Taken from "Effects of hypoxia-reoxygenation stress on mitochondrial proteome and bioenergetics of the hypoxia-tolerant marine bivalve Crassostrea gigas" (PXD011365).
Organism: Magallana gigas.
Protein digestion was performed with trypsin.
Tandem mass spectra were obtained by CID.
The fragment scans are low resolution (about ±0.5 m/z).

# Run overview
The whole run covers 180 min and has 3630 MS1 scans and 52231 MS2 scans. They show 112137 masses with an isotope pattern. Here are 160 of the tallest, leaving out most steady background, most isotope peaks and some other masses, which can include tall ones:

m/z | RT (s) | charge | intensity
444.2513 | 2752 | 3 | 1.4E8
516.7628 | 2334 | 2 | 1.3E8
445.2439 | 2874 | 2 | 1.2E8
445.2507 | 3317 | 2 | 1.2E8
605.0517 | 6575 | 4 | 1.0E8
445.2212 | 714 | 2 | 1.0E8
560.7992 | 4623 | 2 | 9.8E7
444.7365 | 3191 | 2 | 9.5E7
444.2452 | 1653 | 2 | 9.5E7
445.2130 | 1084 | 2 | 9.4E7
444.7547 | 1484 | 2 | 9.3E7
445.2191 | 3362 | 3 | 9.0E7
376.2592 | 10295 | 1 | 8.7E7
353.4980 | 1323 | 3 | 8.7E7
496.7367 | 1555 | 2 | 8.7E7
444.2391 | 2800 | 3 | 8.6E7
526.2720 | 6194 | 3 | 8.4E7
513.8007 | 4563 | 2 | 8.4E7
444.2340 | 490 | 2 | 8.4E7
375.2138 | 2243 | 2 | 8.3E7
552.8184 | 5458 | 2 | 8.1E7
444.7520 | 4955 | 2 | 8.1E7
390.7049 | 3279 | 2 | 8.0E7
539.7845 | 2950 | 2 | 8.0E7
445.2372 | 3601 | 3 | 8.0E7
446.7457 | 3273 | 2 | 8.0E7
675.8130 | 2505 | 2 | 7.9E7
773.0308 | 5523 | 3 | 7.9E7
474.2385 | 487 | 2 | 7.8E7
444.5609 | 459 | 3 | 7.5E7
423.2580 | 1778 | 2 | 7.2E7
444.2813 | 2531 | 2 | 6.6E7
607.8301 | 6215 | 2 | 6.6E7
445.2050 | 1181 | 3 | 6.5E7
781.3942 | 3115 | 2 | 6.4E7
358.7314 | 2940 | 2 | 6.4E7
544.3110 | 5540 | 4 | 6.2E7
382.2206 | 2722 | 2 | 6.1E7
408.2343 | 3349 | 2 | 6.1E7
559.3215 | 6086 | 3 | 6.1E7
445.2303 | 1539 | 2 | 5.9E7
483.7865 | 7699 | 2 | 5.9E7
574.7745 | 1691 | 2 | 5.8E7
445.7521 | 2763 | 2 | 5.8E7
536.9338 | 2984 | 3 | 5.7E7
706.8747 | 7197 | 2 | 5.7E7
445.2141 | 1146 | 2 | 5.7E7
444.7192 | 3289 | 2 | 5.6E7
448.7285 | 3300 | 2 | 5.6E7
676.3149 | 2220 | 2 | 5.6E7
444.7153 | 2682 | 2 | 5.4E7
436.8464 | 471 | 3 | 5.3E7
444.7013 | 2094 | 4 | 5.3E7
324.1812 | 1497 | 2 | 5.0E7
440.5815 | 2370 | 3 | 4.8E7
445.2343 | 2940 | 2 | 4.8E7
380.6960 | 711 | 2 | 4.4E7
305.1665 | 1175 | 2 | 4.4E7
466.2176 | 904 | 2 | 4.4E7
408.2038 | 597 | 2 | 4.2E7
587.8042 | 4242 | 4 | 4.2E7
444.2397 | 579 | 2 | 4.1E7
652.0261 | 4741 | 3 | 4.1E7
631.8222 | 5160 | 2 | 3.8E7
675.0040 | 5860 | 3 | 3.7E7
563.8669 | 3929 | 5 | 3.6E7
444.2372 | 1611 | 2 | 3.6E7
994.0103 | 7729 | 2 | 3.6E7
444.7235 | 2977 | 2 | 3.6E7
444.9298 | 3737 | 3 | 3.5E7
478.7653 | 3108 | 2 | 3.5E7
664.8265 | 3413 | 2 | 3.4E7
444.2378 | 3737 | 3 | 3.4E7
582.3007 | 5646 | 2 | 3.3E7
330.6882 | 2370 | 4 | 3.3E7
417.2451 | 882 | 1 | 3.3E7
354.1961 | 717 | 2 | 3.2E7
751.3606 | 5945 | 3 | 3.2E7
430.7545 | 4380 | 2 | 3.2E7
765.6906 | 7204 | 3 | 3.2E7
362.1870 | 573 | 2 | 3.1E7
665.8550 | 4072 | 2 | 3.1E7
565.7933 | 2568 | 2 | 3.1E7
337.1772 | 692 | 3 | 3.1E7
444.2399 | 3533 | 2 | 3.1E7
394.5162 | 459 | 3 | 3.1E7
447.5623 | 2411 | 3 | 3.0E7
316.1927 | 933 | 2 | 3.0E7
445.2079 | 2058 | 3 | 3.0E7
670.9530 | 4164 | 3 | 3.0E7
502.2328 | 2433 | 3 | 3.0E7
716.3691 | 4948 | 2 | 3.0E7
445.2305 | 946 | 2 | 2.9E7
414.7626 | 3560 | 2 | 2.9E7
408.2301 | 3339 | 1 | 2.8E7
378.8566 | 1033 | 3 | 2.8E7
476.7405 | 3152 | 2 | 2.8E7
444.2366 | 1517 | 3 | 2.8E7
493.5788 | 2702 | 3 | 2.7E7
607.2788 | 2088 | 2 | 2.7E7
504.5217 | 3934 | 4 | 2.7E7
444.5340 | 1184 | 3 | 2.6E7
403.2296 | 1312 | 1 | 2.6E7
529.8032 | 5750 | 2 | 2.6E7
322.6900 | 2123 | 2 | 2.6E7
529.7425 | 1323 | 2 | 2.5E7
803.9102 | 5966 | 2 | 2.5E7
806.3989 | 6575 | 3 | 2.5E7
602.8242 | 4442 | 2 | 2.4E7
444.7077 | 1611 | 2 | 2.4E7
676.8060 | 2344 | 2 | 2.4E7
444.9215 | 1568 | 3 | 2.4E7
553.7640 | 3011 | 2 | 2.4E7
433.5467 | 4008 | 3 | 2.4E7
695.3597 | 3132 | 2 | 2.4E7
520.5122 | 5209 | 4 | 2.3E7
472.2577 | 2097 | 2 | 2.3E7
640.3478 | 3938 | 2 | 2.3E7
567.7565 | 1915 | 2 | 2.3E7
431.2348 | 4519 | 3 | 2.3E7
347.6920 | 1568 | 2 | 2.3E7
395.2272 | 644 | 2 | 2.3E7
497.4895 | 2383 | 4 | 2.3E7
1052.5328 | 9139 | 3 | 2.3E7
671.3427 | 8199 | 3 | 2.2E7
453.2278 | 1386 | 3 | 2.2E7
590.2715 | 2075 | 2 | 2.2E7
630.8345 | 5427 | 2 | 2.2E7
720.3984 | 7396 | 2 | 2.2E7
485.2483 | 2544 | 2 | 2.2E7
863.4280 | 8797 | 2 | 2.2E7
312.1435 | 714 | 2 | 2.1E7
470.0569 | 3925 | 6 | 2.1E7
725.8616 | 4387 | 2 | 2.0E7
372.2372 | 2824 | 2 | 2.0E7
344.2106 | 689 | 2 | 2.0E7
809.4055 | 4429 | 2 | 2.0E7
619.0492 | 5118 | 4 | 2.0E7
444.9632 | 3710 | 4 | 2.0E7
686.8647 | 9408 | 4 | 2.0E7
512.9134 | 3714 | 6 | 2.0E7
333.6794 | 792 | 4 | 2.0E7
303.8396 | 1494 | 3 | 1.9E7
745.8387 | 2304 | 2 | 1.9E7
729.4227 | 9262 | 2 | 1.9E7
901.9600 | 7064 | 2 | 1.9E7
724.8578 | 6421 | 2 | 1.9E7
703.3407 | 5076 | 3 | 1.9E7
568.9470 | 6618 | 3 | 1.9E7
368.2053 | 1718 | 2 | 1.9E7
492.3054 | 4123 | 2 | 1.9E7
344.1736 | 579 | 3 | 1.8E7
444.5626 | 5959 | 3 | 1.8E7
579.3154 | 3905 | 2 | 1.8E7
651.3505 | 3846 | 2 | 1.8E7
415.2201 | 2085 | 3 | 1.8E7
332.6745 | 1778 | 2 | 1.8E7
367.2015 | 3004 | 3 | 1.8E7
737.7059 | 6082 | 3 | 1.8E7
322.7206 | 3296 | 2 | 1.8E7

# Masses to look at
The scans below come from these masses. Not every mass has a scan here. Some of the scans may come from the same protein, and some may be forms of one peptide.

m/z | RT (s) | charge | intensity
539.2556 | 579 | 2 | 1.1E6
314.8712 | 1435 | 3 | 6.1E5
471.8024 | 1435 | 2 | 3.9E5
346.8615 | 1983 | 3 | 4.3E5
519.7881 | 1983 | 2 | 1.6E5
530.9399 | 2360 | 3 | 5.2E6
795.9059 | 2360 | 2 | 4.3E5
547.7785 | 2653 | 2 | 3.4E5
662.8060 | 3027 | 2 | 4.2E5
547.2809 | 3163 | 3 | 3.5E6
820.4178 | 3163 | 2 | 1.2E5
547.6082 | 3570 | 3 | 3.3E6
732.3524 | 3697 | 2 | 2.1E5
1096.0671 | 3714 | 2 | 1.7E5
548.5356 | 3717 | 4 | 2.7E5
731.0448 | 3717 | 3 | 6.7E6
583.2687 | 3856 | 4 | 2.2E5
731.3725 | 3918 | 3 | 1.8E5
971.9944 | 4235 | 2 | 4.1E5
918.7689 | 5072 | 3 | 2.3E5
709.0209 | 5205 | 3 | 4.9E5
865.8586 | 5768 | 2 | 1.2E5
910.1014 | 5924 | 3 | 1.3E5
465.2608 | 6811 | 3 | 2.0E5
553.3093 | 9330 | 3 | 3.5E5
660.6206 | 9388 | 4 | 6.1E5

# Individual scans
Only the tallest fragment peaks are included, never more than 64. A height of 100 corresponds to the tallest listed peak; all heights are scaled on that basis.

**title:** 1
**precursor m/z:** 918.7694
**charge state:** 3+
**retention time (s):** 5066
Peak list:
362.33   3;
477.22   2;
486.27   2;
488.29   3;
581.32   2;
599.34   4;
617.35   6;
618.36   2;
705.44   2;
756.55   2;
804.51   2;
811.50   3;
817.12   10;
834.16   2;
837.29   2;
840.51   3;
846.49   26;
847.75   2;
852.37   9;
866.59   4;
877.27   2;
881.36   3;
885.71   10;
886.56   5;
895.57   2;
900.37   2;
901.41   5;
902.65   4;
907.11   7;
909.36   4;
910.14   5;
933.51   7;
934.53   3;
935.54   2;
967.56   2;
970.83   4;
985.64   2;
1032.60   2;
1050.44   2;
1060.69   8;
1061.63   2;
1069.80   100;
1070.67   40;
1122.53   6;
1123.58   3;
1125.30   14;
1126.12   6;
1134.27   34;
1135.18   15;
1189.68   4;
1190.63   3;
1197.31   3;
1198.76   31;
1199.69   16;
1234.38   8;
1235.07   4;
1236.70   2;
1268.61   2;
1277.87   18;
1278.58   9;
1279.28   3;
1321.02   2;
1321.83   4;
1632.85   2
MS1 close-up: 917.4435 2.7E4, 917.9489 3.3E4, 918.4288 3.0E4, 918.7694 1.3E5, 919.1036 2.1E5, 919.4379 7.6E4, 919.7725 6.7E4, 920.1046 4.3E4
Matched peaks: y3 (362.33), y4 (477.22), y7 (804.51), y8 (933.51), y9 (1032.60), y15 (1632.85), y15^2 (817.12), y16^2 (885.71), y18^2 (970.83), y20^2 (1069.80), y21^2 (1134.27), y22^2 (1198.76), y23^2 (1234.38), y24^2 (1277.87), y24^3 (852.37), b5 (488.29), b6 (617.35), b10 (985.64), b11 (1122.53), b16^2 (811.50), b23^2 (1197.31), y20-H2O^2 (1060.69), y21-H2O^2 (1125.30), y22-H2O^2 (1189.68), b6-H2O (599.34), y24-H2O^3 or y24-NH3^3 (846.49), b6 iso1 (618.36), y8 iso1 (934.53), b11 iso1 (1123.58)
Possible identities:
1) LSSAEEPTAVHPGETDTVEEVVDSQK (prob. 99%)

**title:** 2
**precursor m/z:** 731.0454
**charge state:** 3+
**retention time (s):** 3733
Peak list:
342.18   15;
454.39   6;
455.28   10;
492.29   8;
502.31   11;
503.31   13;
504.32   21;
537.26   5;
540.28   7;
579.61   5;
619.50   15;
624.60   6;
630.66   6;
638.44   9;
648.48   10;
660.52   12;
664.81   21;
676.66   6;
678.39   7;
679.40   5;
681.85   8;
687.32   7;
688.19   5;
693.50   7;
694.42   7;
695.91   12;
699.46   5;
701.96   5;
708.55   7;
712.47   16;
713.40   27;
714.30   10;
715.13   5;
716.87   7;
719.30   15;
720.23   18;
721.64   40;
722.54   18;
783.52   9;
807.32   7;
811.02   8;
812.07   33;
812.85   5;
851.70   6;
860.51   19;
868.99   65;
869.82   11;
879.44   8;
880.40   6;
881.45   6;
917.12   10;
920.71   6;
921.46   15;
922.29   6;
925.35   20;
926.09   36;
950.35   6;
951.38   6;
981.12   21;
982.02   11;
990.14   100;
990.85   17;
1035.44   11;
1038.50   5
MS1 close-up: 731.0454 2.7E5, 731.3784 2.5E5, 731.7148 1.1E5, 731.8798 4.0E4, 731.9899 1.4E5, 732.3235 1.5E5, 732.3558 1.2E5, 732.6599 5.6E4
Matched peaks: y11^2 (619.50), y14^2 (783.52), y15^2 (812.07), y16^2 (868.99), y17^2 (925.35), y18^2 (990.14), y18^3 (660.52), b3 (342.18), b4 (455.28), b16^2 (881.45), y5-H2O (540.28)
Possible identities:
1) IVEINGTNIGNENHQQVVGR (prob. 90%)

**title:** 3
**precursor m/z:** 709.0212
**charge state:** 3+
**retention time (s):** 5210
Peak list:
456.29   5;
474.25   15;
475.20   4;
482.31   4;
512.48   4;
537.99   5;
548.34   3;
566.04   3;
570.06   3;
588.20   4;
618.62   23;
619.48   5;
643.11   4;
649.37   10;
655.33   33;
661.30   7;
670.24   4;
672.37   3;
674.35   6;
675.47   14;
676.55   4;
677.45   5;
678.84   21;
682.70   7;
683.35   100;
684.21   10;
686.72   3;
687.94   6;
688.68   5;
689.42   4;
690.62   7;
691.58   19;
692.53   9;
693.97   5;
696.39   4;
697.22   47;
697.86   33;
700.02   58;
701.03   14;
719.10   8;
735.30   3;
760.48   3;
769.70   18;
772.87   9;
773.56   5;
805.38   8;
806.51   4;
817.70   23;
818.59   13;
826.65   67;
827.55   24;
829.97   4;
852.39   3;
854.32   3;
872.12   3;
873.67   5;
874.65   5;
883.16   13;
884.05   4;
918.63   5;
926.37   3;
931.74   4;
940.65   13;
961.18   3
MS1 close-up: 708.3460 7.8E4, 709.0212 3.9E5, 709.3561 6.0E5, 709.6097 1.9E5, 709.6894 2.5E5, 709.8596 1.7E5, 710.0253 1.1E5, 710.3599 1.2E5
Matched peaks: y12^2 (618.62), y13^2 (675.47), y14^2 (719.10), y15^2 (769.70), y16^2 (826.65), y17^2 (883.16), y18^2 (940.65), b5 (474.25), b6 (588.20), b7 (689.42), b5 iso1 (475.20)
Possible identities:
1) GSTDINTSNPN(+0.98)GLNALHLASK (prob. 80%)
2) GSTDINTSNPNGLN(+0.98)ALHLASK (prob. 10%)
These differ only in where the modification sits.

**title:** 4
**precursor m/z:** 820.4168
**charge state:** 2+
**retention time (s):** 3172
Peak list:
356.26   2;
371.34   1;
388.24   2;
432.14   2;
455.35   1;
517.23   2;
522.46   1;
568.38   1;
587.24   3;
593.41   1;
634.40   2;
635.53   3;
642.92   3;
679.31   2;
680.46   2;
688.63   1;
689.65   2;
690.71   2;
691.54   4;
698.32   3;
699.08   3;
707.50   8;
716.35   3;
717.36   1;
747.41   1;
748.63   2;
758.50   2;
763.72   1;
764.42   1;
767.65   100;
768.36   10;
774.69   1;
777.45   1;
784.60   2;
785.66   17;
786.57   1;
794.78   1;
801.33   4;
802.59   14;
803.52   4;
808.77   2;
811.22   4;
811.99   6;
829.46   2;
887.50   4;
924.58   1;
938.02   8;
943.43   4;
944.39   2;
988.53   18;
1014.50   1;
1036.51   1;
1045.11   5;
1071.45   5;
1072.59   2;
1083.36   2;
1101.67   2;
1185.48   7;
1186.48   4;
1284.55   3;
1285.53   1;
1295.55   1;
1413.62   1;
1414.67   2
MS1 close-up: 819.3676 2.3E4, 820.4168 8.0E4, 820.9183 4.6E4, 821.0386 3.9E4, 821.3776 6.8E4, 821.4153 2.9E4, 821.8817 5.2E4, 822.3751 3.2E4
Matched peaks: y5 (587.24), y6 (716.35), y8 (943.43), y10 (1071.45), y11 (1185.48), y12 (1284.55), y12^2 (642.92), y13^2 (707.50), y6 iso1 (717.36), y8 iso1 (944.39), y10 iso1 (1072.59), y11 iso1 (1186.48), y12 iso1 (1285.53)
Possible identities:
1) IIEVNGANIESESHK (prob. 99%)

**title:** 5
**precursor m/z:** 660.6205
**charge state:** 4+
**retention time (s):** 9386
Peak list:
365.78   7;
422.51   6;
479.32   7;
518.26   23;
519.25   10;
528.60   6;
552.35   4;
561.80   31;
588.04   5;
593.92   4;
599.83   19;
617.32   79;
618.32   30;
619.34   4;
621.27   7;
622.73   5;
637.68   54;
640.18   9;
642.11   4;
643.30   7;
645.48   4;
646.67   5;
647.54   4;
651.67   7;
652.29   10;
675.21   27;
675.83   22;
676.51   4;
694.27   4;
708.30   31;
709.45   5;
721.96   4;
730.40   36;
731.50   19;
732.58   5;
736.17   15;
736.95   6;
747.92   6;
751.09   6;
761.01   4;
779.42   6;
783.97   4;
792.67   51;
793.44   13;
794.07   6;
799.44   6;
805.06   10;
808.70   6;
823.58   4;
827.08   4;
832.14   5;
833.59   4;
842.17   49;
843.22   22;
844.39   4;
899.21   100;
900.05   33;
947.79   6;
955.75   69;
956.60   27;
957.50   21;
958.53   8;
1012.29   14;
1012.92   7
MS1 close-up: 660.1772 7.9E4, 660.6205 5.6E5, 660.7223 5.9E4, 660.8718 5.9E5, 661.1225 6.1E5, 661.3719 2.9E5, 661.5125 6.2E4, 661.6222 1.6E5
Matched peaks: y5 (518.26), y6 (617.32), y7 (730.40), y9 (957.50), b15^2 (736.17), b16^2 (792.67), b17^2 (842.17), b17^3 (561.80), b18^2 (899.21), b18^3 (599.83), b19^2 (955.75), b19^3 (637.68), b20^2 (1012.29), b20^3 (675.21), b21^3 (708.30), y5 iso1 (519.25), y6 iso1 (618.32), y7 iso1 (731.50), y9 iso1 (958.53)
Possible identities:
1) GNTALHIASLAGHLNIVNLLVENGAK (prob. 99%)

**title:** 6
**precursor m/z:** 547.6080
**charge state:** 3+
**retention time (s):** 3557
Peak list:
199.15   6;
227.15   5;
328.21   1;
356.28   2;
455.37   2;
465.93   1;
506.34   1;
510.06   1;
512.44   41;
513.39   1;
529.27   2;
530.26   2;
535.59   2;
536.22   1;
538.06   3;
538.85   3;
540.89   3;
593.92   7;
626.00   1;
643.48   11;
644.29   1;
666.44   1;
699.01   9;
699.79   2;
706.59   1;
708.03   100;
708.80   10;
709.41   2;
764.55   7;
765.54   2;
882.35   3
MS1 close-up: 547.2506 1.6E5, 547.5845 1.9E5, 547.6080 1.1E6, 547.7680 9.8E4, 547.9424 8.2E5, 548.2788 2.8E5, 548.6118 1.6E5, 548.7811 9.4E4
Matched peaks: y11^2 (593.92), y12^2 (643.48), y13^2 (708.03), y14^2 (764.55), b2 (227.15), y13-H2O^2 (699.01), a2 (199.15)
Possible identities:
1) IIEVN(+0.98)GANIESESHK (prob. 85%)

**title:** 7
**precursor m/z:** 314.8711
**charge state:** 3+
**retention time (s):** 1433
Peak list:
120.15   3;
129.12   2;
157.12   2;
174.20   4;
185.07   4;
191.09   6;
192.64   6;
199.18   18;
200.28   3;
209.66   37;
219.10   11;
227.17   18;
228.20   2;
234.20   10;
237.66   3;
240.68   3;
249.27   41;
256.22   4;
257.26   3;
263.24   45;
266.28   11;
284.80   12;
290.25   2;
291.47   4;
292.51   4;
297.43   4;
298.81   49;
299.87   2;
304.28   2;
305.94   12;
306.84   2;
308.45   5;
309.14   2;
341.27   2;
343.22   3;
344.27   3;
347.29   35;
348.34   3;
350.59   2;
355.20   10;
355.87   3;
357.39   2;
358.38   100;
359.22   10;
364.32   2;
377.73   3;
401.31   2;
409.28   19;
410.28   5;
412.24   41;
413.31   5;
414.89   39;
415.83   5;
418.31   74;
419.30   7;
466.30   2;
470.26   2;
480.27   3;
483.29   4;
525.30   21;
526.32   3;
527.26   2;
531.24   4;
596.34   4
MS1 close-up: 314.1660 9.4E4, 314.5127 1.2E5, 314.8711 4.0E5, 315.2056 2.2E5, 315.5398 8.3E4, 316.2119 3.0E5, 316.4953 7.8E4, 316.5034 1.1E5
Matched peaks: y2 (234.20), y3 (347.29), y4 (418.31), y4^2 (209.66), y5^2 (266.28), b4 (412.24), b5 (525.30), b5^2 (263.24), b6 (596.34), b6^2 (298.81), y1-H2O (129.12), b2-NH3 (199.18), b7^2 or y7-H2O^2 (355.20), b4 iso1 (413.31), b5 iso1 (526.32)
Possible identities:
1) SKPVIALSK (prob. 99%)

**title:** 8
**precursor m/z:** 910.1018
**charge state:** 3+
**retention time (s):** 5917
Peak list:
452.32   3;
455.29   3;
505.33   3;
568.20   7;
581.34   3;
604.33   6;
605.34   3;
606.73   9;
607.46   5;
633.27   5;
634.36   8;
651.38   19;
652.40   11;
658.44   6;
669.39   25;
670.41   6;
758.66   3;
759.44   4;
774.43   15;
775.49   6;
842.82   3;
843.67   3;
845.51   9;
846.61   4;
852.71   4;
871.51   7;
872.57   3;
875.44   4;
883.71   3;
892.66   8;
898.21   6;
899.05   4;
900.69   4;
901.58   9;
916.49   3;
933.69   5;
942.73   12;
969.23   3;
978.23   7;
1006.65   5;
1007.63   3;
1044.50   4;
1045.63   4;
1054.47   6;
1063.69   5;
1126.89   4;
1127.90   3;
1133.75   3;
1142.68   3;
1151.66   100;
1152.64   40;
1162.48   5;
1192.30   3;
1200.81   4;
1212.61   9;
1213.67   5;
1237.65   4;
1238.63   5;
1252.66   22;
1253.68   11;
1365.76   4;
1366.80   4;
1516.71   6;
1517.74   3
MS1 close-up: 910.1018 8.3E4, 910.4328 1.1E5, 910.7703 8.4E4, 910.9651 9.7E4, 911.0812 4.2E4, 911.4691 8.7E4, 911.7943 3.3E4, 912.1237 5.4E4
Matched peaks: y5 (604.33), y7 (774.43), y8 (845.51), y9 (916.49), y10 (1044.50), y12 (1212.61), y12^2 (606.73), y23^2 (1151.66), y24^2 (1200.81), b7 (871.51), b10 (1142.68), b14 (1516.71), b18^2 (942.73), b20^2 (1006.65), a4 (455.29), y5 iso1 (605.34), y7 iso1 (775.49), y8 iso1 (846.61), b7 iso1 (872.57), y12 iso1 (1213.67), b14 iso1 (1517.74)
Possible identities:
1) (+57.02)-DRPGQFIGTIDDGSPAQAAGLQEGDR (prob. 55%)

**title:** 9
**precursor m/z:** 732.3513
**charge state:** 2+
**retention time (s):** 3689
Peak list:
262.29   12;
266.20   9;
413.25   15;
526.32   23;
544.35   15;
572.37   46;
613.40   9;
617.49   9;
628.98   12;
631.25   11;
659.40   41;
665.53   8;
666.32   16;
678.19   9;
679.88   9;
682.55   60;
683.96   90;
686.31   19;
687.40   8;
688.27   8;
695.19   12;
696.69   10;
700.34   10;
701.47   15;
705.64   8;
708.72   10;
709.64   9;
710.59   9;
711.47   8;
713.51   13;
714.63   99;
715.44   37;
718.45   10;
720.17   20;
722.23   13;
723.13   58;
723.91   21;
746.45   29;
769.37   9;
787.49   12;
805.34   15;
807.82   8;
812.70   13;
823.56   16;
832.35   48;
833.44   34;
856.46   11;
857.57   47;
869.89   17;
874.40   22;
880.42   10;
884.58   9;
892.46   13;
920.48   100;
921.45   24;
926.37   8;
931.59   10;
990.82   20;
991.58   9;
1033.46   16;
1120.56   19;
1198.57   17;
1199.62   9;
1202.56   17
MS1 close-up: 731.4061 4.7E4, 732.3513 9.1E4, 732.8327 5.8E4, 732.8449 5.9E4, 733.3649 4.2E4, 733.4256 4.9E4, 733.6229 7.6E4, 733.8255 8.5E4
Matched peaks: y2 (262.29), y5 (572.37), y6 (659.40), y7 (746.45), y8 (833.44), y9 (920.48), y10 (1033.46), y11 (1120.56), y12^2 (617.49), b5 (544.35), b6 (631.25), b7 (718.45), b8 (805.34), b9 (892.46), b12 (1202.56), b4-H2O (413.25), b5-H2O (526.32), b6-H2O (613.40), b7-H2O (700.34), b9-H2O (874.40), precursor-H2O^2 (723.13), y9 iso1 (921.45)
Possible identities:
1) N(+0.98)DISISSSSPNVSR (prob. 98%)

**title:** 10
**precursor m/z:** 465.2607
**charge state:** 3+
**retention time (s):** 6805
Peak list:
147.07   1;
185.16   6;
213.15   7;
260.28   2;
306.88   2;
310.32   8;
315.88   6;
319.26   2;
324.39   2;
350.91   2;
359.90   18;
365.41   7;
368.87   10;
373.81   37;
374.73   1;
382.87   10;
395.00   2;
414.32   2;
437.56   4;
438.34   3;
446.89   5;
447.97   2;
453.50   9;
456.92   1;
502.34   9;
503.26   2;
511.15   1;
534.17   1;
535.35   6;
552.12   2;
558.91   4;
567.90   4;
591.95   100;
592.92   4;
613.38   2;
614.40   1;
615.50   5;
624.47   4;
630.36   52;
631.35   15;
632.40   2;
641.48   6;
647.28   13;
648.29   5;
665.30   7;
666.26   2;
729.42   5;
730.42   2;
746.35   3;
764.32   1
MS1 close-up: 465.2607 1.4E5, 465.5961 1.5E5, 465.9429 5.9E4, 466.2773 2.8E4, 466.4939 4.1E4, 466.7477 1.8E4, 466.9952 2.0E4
Matched peaks: y4 (502.34), y5 (630.36), y6 (729.42), y6^2 (365.41), b6 (665.30), b7^2 (382.87), b8^2 (446.89), b10^2 (567.90), y5-NH3 (613.38), b6-H2O (647.28), b7-H2O (746.35), b7-H2O^2 (373.81), y4 iso1 (503.26), y5 iso1 (631.35), b6-H2O iso1 (648.29), b6 iso1 (666.26), y6 iso1 (730.42)
Possible identities:
1) EGHIDIVQELLK (prob. 99%)

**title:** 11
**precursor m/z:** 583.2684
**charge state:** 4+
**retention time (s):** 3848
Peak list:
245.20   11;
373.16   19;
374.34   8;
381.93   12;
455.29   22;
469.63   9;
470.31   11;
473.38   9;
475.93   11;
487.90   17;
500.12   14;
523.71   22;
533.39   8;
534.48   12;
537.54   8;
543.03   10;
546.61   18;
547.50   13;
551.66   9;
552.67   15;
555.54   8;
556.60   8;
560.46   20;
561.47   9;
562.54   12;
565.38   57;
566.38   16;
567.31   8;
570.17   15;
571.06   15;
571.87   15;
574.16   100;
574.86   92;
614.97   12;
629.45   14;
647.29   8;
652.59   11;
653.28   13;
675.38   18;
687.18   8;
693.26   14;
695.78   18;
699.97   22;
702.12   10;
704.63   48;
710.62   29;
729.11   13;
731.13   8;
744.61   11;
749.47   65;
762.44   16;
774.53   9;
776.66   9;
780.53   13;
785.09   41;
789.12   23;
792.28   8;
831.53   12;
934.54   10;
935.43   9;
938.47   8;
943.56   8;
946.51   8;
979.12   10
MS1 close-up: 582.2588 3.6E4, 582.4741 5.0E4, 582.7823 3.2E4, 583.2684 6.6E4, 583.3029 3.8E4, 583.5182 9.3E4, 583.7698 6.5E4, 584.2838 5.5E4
Matched peaks: y5 (560.46), y6 (675.38), y7 (762.44), y7^2 (381.93), b13^2 (749.47), b14^2 (785.09), b17^2 (943.56), y10^2 or b14^3 (523.71), y17^3 or b18^3 (653.28), b12^2 or y13^2 (699.97), b18^2 or y17^2 (979.12), y5 iso1 (561.47)
Possible identities:
1) SNN(+0.98)GDKWEEHSIVASDDAVQK (prob. 40%)
2) SN(+0.98)NGDKWEEHSIVASDDAVQK (prob. 10%)
These differ only in where the modification sits.

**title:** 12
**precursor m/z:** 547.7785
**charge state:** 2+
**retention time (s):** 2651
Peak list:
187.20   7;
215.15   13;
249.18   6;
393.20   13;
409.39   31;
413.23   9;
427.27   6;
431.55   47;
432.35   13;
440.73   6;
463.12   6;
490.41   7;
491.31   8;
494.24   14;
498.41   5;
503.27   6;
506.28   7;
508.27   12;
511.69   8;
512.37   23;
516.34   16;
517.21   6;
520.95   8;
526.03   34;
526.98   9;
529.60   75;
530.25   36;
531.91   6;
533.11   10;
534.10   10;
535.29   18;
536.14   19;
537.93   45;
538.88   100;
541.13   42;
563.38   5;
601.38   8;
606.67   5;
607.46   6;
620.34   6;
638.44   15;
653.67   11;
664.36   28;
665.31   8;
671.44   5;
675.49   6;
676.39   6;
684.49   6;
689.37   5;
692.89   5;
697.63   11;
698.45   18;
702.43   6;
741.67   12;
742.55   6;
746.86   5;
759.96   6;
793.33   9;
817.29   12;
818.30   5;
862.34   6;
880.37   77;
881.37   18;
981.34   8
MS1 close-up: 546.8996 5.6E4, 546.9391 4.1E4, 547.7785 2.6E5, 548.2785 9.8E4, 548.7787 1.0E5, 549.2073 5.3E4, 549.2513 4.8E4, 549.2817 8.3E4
Matched peaks: y3 (393.20), y4 (494.24), y6 (664.36), y7 (793.33), y8 (880.37), y8^2 (440.73), y9 (981.34), y9^2 (491.31), b2 (215.15), b6 (601.38), b7 (702.43), y8-H2O (862.34), b4-H2O (413.23), b7-H2O (684.49), a2 (187.20), a5 (516.34), precursor-H2O^2 (538.88), y6 iso1 (665.31), y8 iso1 (881.37)
Possible identities:
1) ITSEIGTSMR (prob. 99%)

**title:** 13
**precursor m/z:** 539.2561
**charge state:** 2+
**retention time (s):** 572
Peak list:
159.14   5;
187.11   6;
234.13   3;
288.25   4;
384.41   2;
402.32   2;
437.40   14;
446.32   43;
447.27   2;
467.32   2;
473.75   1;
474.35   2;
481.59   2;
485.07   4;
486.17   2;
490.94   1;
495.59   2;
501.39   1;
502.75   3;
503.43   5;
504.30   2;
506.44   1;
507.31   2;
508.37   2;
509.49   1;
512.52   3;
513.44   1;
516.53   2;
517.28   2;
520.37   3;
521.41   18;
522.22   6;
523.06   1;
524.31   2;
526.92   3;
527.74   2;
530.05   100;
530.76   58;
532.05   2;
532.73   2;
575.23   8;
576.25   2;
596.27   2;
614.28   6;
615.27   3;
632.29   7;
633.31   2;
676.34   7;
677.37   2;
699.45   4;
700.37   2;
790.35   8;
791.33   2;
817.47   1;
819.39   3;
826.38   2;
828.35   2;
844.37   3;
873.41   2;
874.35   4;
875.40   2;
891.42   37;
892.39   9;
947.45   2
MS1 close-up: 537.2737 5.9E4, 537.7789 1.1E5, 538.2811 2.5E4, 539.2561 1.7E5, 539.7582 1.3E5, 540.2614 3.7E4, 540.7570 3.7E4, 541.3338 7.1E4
Matched peaks: y2 (234.13), y5 (575.23), y6 (676.34), y7 (790.35), y8 (891.42), b2 (187.11), b6 (632.29), b8 (844.37), y8-NH3 (874.35), y8-H2O^2 (437.40), b6-H2O (614.28), a2 (159.14), y4 or y8^2 (446.32), precursor-H2O^2 (530.05), y5 iso1 (576.25), b6 iso1 (633.31), y6 iso1 (677.37), y7 iso1 (791.33), y8-NH3 iso1 (875.40), y8 iso1 (892.39)
Possible identities:
1) SVTNTEPDSK (prob. 99%)

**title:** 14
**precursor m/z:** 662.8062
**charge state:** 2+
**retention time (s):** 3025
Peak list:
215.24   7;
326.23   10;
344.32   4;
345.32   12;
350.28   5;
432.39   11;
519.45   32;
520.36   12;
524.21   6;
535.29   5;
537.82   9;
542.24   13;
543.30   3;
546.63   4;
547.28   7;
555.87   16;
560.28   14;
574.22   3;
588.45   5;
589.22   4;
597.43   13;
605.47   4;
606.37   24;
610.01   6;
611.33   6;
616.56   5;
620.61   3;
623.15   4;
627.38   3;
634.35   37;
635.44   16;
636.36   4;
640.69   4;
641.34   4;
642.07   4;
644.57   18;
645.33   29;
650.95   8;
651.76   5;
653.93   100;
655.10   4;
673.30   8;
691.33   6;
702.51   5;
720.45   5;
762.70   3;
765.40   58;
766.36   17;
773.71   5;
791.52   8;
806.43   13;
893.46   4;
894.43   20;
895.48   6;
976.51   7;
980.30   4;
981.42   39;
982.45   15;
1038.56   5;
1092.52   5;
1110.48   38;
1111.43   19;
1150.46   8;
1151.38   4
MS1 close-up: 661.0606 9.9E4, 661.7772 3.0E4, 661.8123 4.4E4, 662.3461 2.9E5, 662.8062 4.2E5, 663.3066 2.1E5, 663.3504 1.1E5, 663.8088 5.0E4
Matched peaks: y3 (345.32), y4 (432.39), y5 (519.45), y6 (634.35), y7 (765.40), y8 (894.43), y9 (981.42), y10 (1110.48), y10^2 (555.87), y11^2 (606.37), b2 (215.24), b3 (344.32), b5 (560.28), b6 (691.33), b7 (806.43), b8 (893.46), b9 (980.30), b11 (1150.46), y10-H2O (1092.52), y11-H2O^2 (597.43), b3-H2O (326.23), b5-H2O (542.24), b6-H2O (673.30), precursor-H2O^2 (653.93), y5 iso1 (520.36), y6 iso1 (635.44), y7 iso1 (766.36), y8 iso1 (895.48), y9 iso1 (982.45), y10 iso1 (1111.43), b11 iso1 (1151.38)
Possible identities:
1) LTESEMDSSGIR (prob. 99%)

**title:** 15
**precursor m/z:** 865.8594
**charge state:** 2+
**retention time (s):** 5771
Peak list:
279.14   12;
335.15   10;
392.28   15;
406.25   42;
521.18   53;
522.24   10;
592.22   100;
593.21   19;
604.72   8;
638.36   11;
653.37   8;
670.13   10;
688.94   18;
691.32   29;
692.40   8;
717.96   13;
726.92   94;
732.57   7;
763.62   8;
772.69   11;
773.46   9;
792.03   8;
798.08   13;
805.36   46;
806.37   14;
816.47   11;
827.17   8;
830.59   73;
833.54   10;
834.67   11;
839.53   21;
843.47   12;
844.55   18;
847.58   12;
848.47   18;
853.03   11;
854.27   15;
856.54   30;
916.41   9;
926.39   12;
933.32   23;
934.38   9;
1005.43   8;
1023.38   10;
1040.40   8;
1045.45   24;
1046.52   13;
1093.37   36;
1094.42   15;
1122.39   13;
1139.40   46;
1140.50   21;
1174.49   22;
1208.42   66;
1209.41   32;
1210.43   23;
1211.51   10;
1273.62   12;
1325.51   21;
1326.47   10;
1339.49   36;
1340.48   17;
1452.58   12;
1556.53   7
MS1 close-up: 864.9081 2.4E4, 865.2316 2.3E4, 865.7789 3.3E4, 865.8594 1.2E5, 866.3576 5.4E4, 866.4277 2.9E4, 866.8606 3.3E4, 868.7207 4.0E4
Matched peaks: y2 (335.15), y3 (406.25), y4 (521.18), y5 (592.22), y6 (691.32), y7 (805.36), y8 (933.32), y9 (1093.37), y10 (1208.42), y10^2 (604.72), y11 (1339.49), y11^2 (670.13), y12 (1452.58), y12^2 (726.92), b2 (279.14), b3 (392.28), b5 (638.36), b7 (926.39), b8 (1040.40), b9 (1139.40), b11 (1325.51), b13 (1556.53), y8-NH3 (916.41), y12-H2O^2 (717.96), b8-NH3 (1023.38), b9-NH3 (1122.39), y4 iso1 (522.24), y5 iso1 (593.21), y6 iso1 (692.40), y7 iso1 (806.37), y8 iso1 (934.38), y9 iso1 (1094.42), b9 iso1 (1140.50), y10 iso1 (1209.41), b11 iso1 (1326.47), y11 iso1 (1340.48)
Possible identities:
1) FMLMDC(+57.02)QNVADAC(+57.02)R (prob. 99%)

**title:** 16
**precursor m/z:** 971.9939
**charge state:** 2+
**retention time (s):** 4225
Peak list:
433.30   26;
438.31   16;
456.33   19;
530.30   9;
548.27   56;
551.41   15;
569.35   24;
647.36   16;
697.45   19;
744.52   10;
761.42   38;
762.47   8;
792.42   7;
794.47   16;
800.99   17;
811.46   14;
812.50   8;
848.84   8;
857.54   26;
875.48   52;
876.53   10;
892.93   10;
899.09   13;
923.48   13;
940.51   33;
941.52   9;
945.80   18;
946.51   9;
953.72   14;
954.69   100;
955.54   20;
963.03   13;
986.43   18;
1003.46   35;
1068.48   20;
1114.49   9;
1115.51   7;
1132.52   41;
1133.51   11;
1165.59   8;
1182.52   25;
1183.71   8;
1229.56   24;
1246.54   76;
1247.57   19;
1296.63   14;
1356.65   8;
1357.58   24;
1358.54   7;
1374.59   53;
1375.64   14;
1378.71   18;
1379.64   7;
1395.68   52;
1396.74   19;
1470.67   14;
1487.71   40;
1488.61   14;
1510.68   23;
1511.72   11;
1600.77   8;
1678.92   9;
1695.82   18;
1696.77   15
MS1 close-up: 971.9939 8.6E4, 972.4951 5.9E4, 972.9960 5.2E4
Matched peaks: y4 (433.30), y5 (548.27), y6 (647.36), y7 (761.42), y8 (875.48), y9 (1003.46), y10 (1132.52), y11 (1246.54), y12 (1374.59), y13 (1487.71), y13^2 (744.52), y14 (1600.77), y14^2 (800.99), y15^2 (857.54), y16^2 (892.93), b5 (456.33), b6 (569.35), b7 (697.45), b8 (811.46), b9 (940.51), b10 (1068.48), b11 (1182.52), b12 (1296.63), b13 (1395.68), b14 (1510.68), b16 (1695.82), y5-H2O (530.30), y9-NH3 (986.43), y10-H2O (1114.49), y11-NH3 (1229.56), y12-H2O (1356.65), y12-NH3 (1357.58), y13-NH3 (1470.67), b5-H2O (438.31), b6-H2O (551.41), b8-NH3 (794.47), b9-NH3 (923.48), b11-NH3 (1165.59), b13-NH3 (1378.71), precursor-H2O^2 (963.03), y7 iso1 (762.47), b8 iso1 (812.50), y8 iso1 (876.53), b9 iso1 (941.52), y10 iso1 (1133.51), b11 iso1 (1183.71), y11 iso1 (1247.57), y12-NH3 iso1 (1358.54), y12 iso1 (1375.64), b13-NH3 iso1 (1379.64), b13 iso1 (1396.74), y13 iso1 (1488.61), b14 iso1 (1511.72), b16 iso1 (1696.77)
Possible identities:
1) SAALLLQNEQNNVDGQTK (prob. 99%)

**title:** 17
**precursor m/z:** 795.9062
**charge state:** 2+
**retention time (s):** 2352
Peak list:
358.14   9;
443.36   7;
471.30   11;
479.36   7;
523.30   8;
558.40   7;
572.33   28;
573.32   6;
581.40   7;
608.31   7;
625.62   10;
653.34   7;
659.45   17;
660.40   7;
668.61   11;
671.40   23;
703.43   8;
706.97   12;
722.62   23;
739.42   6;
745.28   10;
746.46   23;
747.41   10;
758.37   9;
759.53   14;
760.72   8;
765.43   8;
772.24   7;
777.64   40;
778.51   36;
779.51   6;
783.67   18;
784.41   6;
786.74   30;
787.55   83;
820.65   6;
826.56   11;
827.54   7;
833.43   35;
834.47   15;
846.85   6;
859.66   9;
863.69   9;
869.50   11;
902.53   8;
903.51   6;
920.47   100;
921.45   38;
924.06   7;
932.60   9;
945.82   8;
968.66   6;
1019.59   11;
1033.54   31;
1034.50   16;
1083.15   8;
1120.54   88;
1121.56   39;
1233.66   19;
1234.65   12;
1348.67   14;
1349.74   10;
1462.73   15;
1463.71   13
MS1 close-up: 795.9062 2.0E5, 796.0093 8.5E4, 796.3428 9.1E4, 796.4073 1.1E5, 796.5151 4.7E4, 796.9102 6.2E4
Against scan 9, the neutral mass is about 127.11 Da heavier. Shared peaks include scan 9's y5, y6, y7, y8, y9, y10 and y11. Moved by the same mass: scan 9's b5 to 671.40 (b6 here), b6 to 758.37 (b7 here), b8 to 932.60 (b9 here), b9 to 1019.59 (b10 here).
Matched peaks: y5 (572.33), y6 (659.45), y7 (746.46), y8 (833.43), y9 (920.47), y10 (1033.54), y11 (1120.54), y12 (1233.66), y13 (1348.67), y14 (1462.73), b3 (358.14), b4 (471.30), b5 (558.40), b6 (671.40), b7 (758.37), b9 (932.60), b10 (1019.59), y9-H2O (902.53), y12-H2O^2 (608.31), b6-H2O (653.34), a4 (443.36), precursor-H2O^2 (786.74), y5 iso1 (573.32), y6 iso1 (660.40), y7 iso1 (747.41), y8 iso1 (834.47), y9 iso1 (921.45), y10 iso1 (1034.50), y11 iso1 (1121.56), y12 iso1 (1234.65), y13 iso1 (1349.74), y14 iso1 (1463.71)
Possible identities:
1) KNDISISSSSPNVSR (prob. 99%)

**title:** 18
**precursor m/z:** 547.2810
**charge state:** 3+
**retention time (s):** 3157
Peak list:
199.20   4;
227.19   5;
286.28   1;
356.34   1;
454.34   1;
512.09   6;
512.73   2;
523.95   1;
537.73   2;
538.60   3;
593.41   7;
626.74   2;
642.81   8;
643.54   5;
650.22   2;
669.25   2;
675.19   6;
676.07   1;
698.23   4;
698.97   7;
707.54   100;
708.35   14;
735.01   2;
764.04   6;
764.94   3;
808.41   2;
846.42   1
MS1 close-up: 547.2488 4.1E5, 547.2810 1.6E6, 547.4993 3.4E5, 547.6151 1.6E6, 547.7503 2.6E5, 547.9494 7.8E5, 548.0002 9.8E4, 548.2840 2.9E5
Matched peaks: y11^2 (593.41), y12^2 (642.81), y13^2 (707.54), y14^2 (764.04), b2 (227.19), a2 (199.20)
Possible identities:
1) IIEVNGANIESESHK (prob. 90%)

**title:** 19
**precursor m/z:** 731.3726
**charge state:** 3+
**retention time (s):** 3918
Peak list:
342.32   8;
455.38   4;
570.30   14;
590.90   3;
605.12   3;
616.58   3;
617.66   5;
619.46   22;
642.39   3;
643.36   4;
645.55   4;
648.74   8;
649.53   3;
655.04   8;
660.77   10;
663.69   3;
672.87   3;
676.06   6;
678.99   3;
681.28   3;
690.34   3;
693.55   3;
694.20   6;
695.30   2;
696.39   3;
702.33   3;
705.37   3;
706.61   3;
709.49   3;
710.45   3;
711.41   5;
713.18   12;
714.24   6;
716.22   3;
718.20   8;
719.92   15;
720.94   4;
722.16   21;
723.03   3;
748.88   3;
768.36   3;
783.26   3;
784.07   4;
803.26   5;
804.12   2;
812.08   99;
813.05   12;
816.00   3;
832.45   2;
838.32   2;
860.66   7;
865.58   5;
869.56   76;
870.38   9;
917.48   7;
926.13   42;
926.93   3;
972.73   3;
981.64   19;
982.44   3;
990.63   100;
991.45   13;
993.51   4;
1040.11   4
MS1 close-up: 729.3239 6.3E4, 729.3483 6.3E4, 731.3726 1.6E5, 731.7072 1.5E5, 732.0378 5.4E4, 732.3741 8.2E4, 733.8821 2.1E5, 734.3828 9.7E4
Relative to scan 2, the neutral mass is about 0.98 Da heavier. Shared peaks include that scan's b3, b4, y15^2, y18^2 and y18^3.
Matched peaks: y10^2 (590.90), y15^2 (812.08), y16^2 (869.56), y17^2 (926.13), y18^2 (990.63), y18^3 (660.77), y19^2 (1040.11), b3 (342.32), b4 (455.38), b5 (570.30), y11^2 or b12-H2O^2 (619.46)
Possible identities:
1) IVEIN(+0.98)GTNIGNENHQQVVGR (prob. 85%)

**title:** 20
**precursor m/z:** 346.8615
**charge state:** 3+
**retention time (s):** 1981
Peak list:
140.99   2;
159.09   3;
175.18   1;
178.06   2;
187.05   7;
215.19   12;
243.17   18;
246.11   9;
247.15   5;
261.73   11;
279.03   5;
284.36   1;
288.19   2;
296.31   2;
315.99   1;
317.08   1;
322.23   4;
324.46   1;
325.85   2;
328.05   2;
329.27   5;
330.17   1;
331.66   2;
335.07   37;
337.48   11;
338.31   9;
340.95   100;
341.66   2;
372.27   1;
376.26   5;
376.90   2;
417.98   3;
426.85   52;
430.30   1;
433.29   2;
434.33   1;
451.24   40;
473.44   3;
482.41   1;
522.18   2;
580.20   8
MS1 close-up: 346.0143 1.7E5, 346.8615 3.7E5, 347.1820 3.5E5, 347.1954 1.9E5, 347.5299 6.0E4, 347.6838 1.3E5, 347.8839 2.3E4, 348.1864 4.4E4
Matched peaks: y2 (246.11), y7^2 (376.26), y8^2 (426.85), y9^3 (328.05), b2 (187.05)
Possible identities:
1) GETALHLAAR (prob. 99%)

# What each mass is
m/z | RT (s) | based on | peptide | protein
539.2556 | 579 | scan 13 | SVTNTEPDSK | Na(+)/H(+) exchange regulatory cofactor NHE-RF1 (K1RDG2)
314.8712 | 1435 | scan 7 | SKPVIALSK | Tyrosine-protein kinase (A0A8W8LFJ1)
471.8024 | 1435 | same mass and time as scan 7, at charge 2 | SKPVIALSK | Tyrosine-protein kinase (A0A8W8LFJ1)
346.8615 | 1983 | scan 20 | GETALHLAAR | Ankyrin-2 (K1Q086)
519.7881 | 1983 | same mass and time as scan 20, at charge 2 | GETALHLAAR | Ankyrin-2 (K1Q086)
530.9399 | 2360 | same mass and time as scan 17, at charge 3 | KNDISISSSSPNVSR | Na(+)/H(+) exchange regulatory cofactor NHE-RF1 (K1RDG2)
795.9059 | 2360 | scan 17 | KNDISISSSSPNVSR | Na(+)/H(+) exchange regulatory cofactor NHE-RF1 (K1RDG2)
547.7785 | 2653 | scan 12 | ITSEIGTSMR | Ankyrin-2 (K1Q086)
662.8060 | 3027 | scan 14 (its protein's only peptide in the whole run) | LTESEMDSSGIR | HIG1 domain-containing protein (A0A8W8NET8) (rests on one peptide)
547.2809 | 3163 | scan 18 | IIEVNGANIESESHK | Na(+)/H(+) exchange regulatory cofactor NHE-RF1 (K1RDG2)
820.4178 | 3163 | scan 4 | IIEVNGANIESESHK | Na(+)/H(+) exchange regulatory cofactor NHE-RF1 (K1RDG2)
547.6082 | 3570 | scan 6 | IIEVN(+0.98)GANIESESHK | Na(+)/H(+) exchange regulatory cofactor NHE-RF1 (K1RDG2)
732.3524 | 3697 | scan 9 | N(+0.98)DISISSSSPNVSR | Na(+)/H(+) exchange regulatory cofactor NHE-RF1 (K1RDG2)
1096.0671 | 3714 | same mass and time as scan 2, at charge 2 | IVEINGTNIGNENHQQVVGR | Na(+)/H(+) exchange regulatory cofactor NHE-RF1 (K1RDG2)
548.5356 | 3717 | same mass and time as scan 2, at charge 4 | IVEINGTNIGNENHQQVVGR | Na(+)/H(+) exchange regulatory cofactor NHE-RF1 (K1RDG2)
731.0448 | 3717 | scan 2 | IVEINGTNIGNENHQQVVGR | Na(+)/H(+) exchange regulatory cofactor NHE-RF1 (K1RDG2)
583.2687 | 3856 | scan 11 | SNN(+0.98)GDKWEEHSIVASDDAVQK (only a guess) | Ankyrin-2 (K1Q086), if the peptide is right
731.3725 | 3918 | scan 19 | IVEIN(+0.98)GTNIGNENHQQVVGR | Na(+)/H(+) exchange regulatory cofactor NHE-RF1 (K1RDG2)
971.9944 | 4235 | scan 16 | SAALLLQNEQNNVDGQTK | Ankyrin-2 (K1Q086)
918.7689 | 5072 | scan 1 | LSSAEEPTAVHPGETDTVEEVVDSQK | Ankyrin-2 (K1Q086)
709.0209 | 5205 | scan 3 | GSTDINTSNPN(+0.98)GLNALHLASK (site uncertain) | Ankyrin-2 (K1Q086)
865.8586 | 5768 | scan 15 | FMLMDC(+57.02)QNVADAC(+57.02)R | Ankyrin-2 (K1Q086)
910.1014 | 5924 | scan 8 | (+57.02)-DRPGQFIGTIDDGSPAQAAGLQEGDR (uncertain) | Na(+)/H(+) exchange regulatory cofactor NHE-RF1 (K1RDG2), if the peptide is right
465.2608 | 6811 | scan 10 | EGHIDIVQELLK | Ankyrin-2 (K1Q086)
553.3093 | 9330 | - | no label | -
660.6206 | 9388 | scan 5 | GNTALHIASLAGHLNIVNLLVENGAK | Ankyrin-2 (K1Q086)

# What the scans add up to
- Scans 1, 3, 5, 10, 12, 15, 16 and 20: 8 peptides of Ankyrin-2 (CGI_10019530, K1Q086, Magallana gigas). These scans cover residues 61-93, 105-130, 215-232, 465-474, 1000-1009, 1521-1534 and 2071-2096 of its 2733 residues. Scan 11 may belong here too.
- Scans 2, 4, 6, 9, 13, 17, 18 and 19: 5 peptides of Na(+)/H(+) exchange regulatory cofactor NHE-RF1 (CGI_10018985, K1RDG2, Magallana gigas). These scans cover residues 55-74, 198-207, 259-273 and 301-315 of its 413 residues. Scan 8 may belong here too.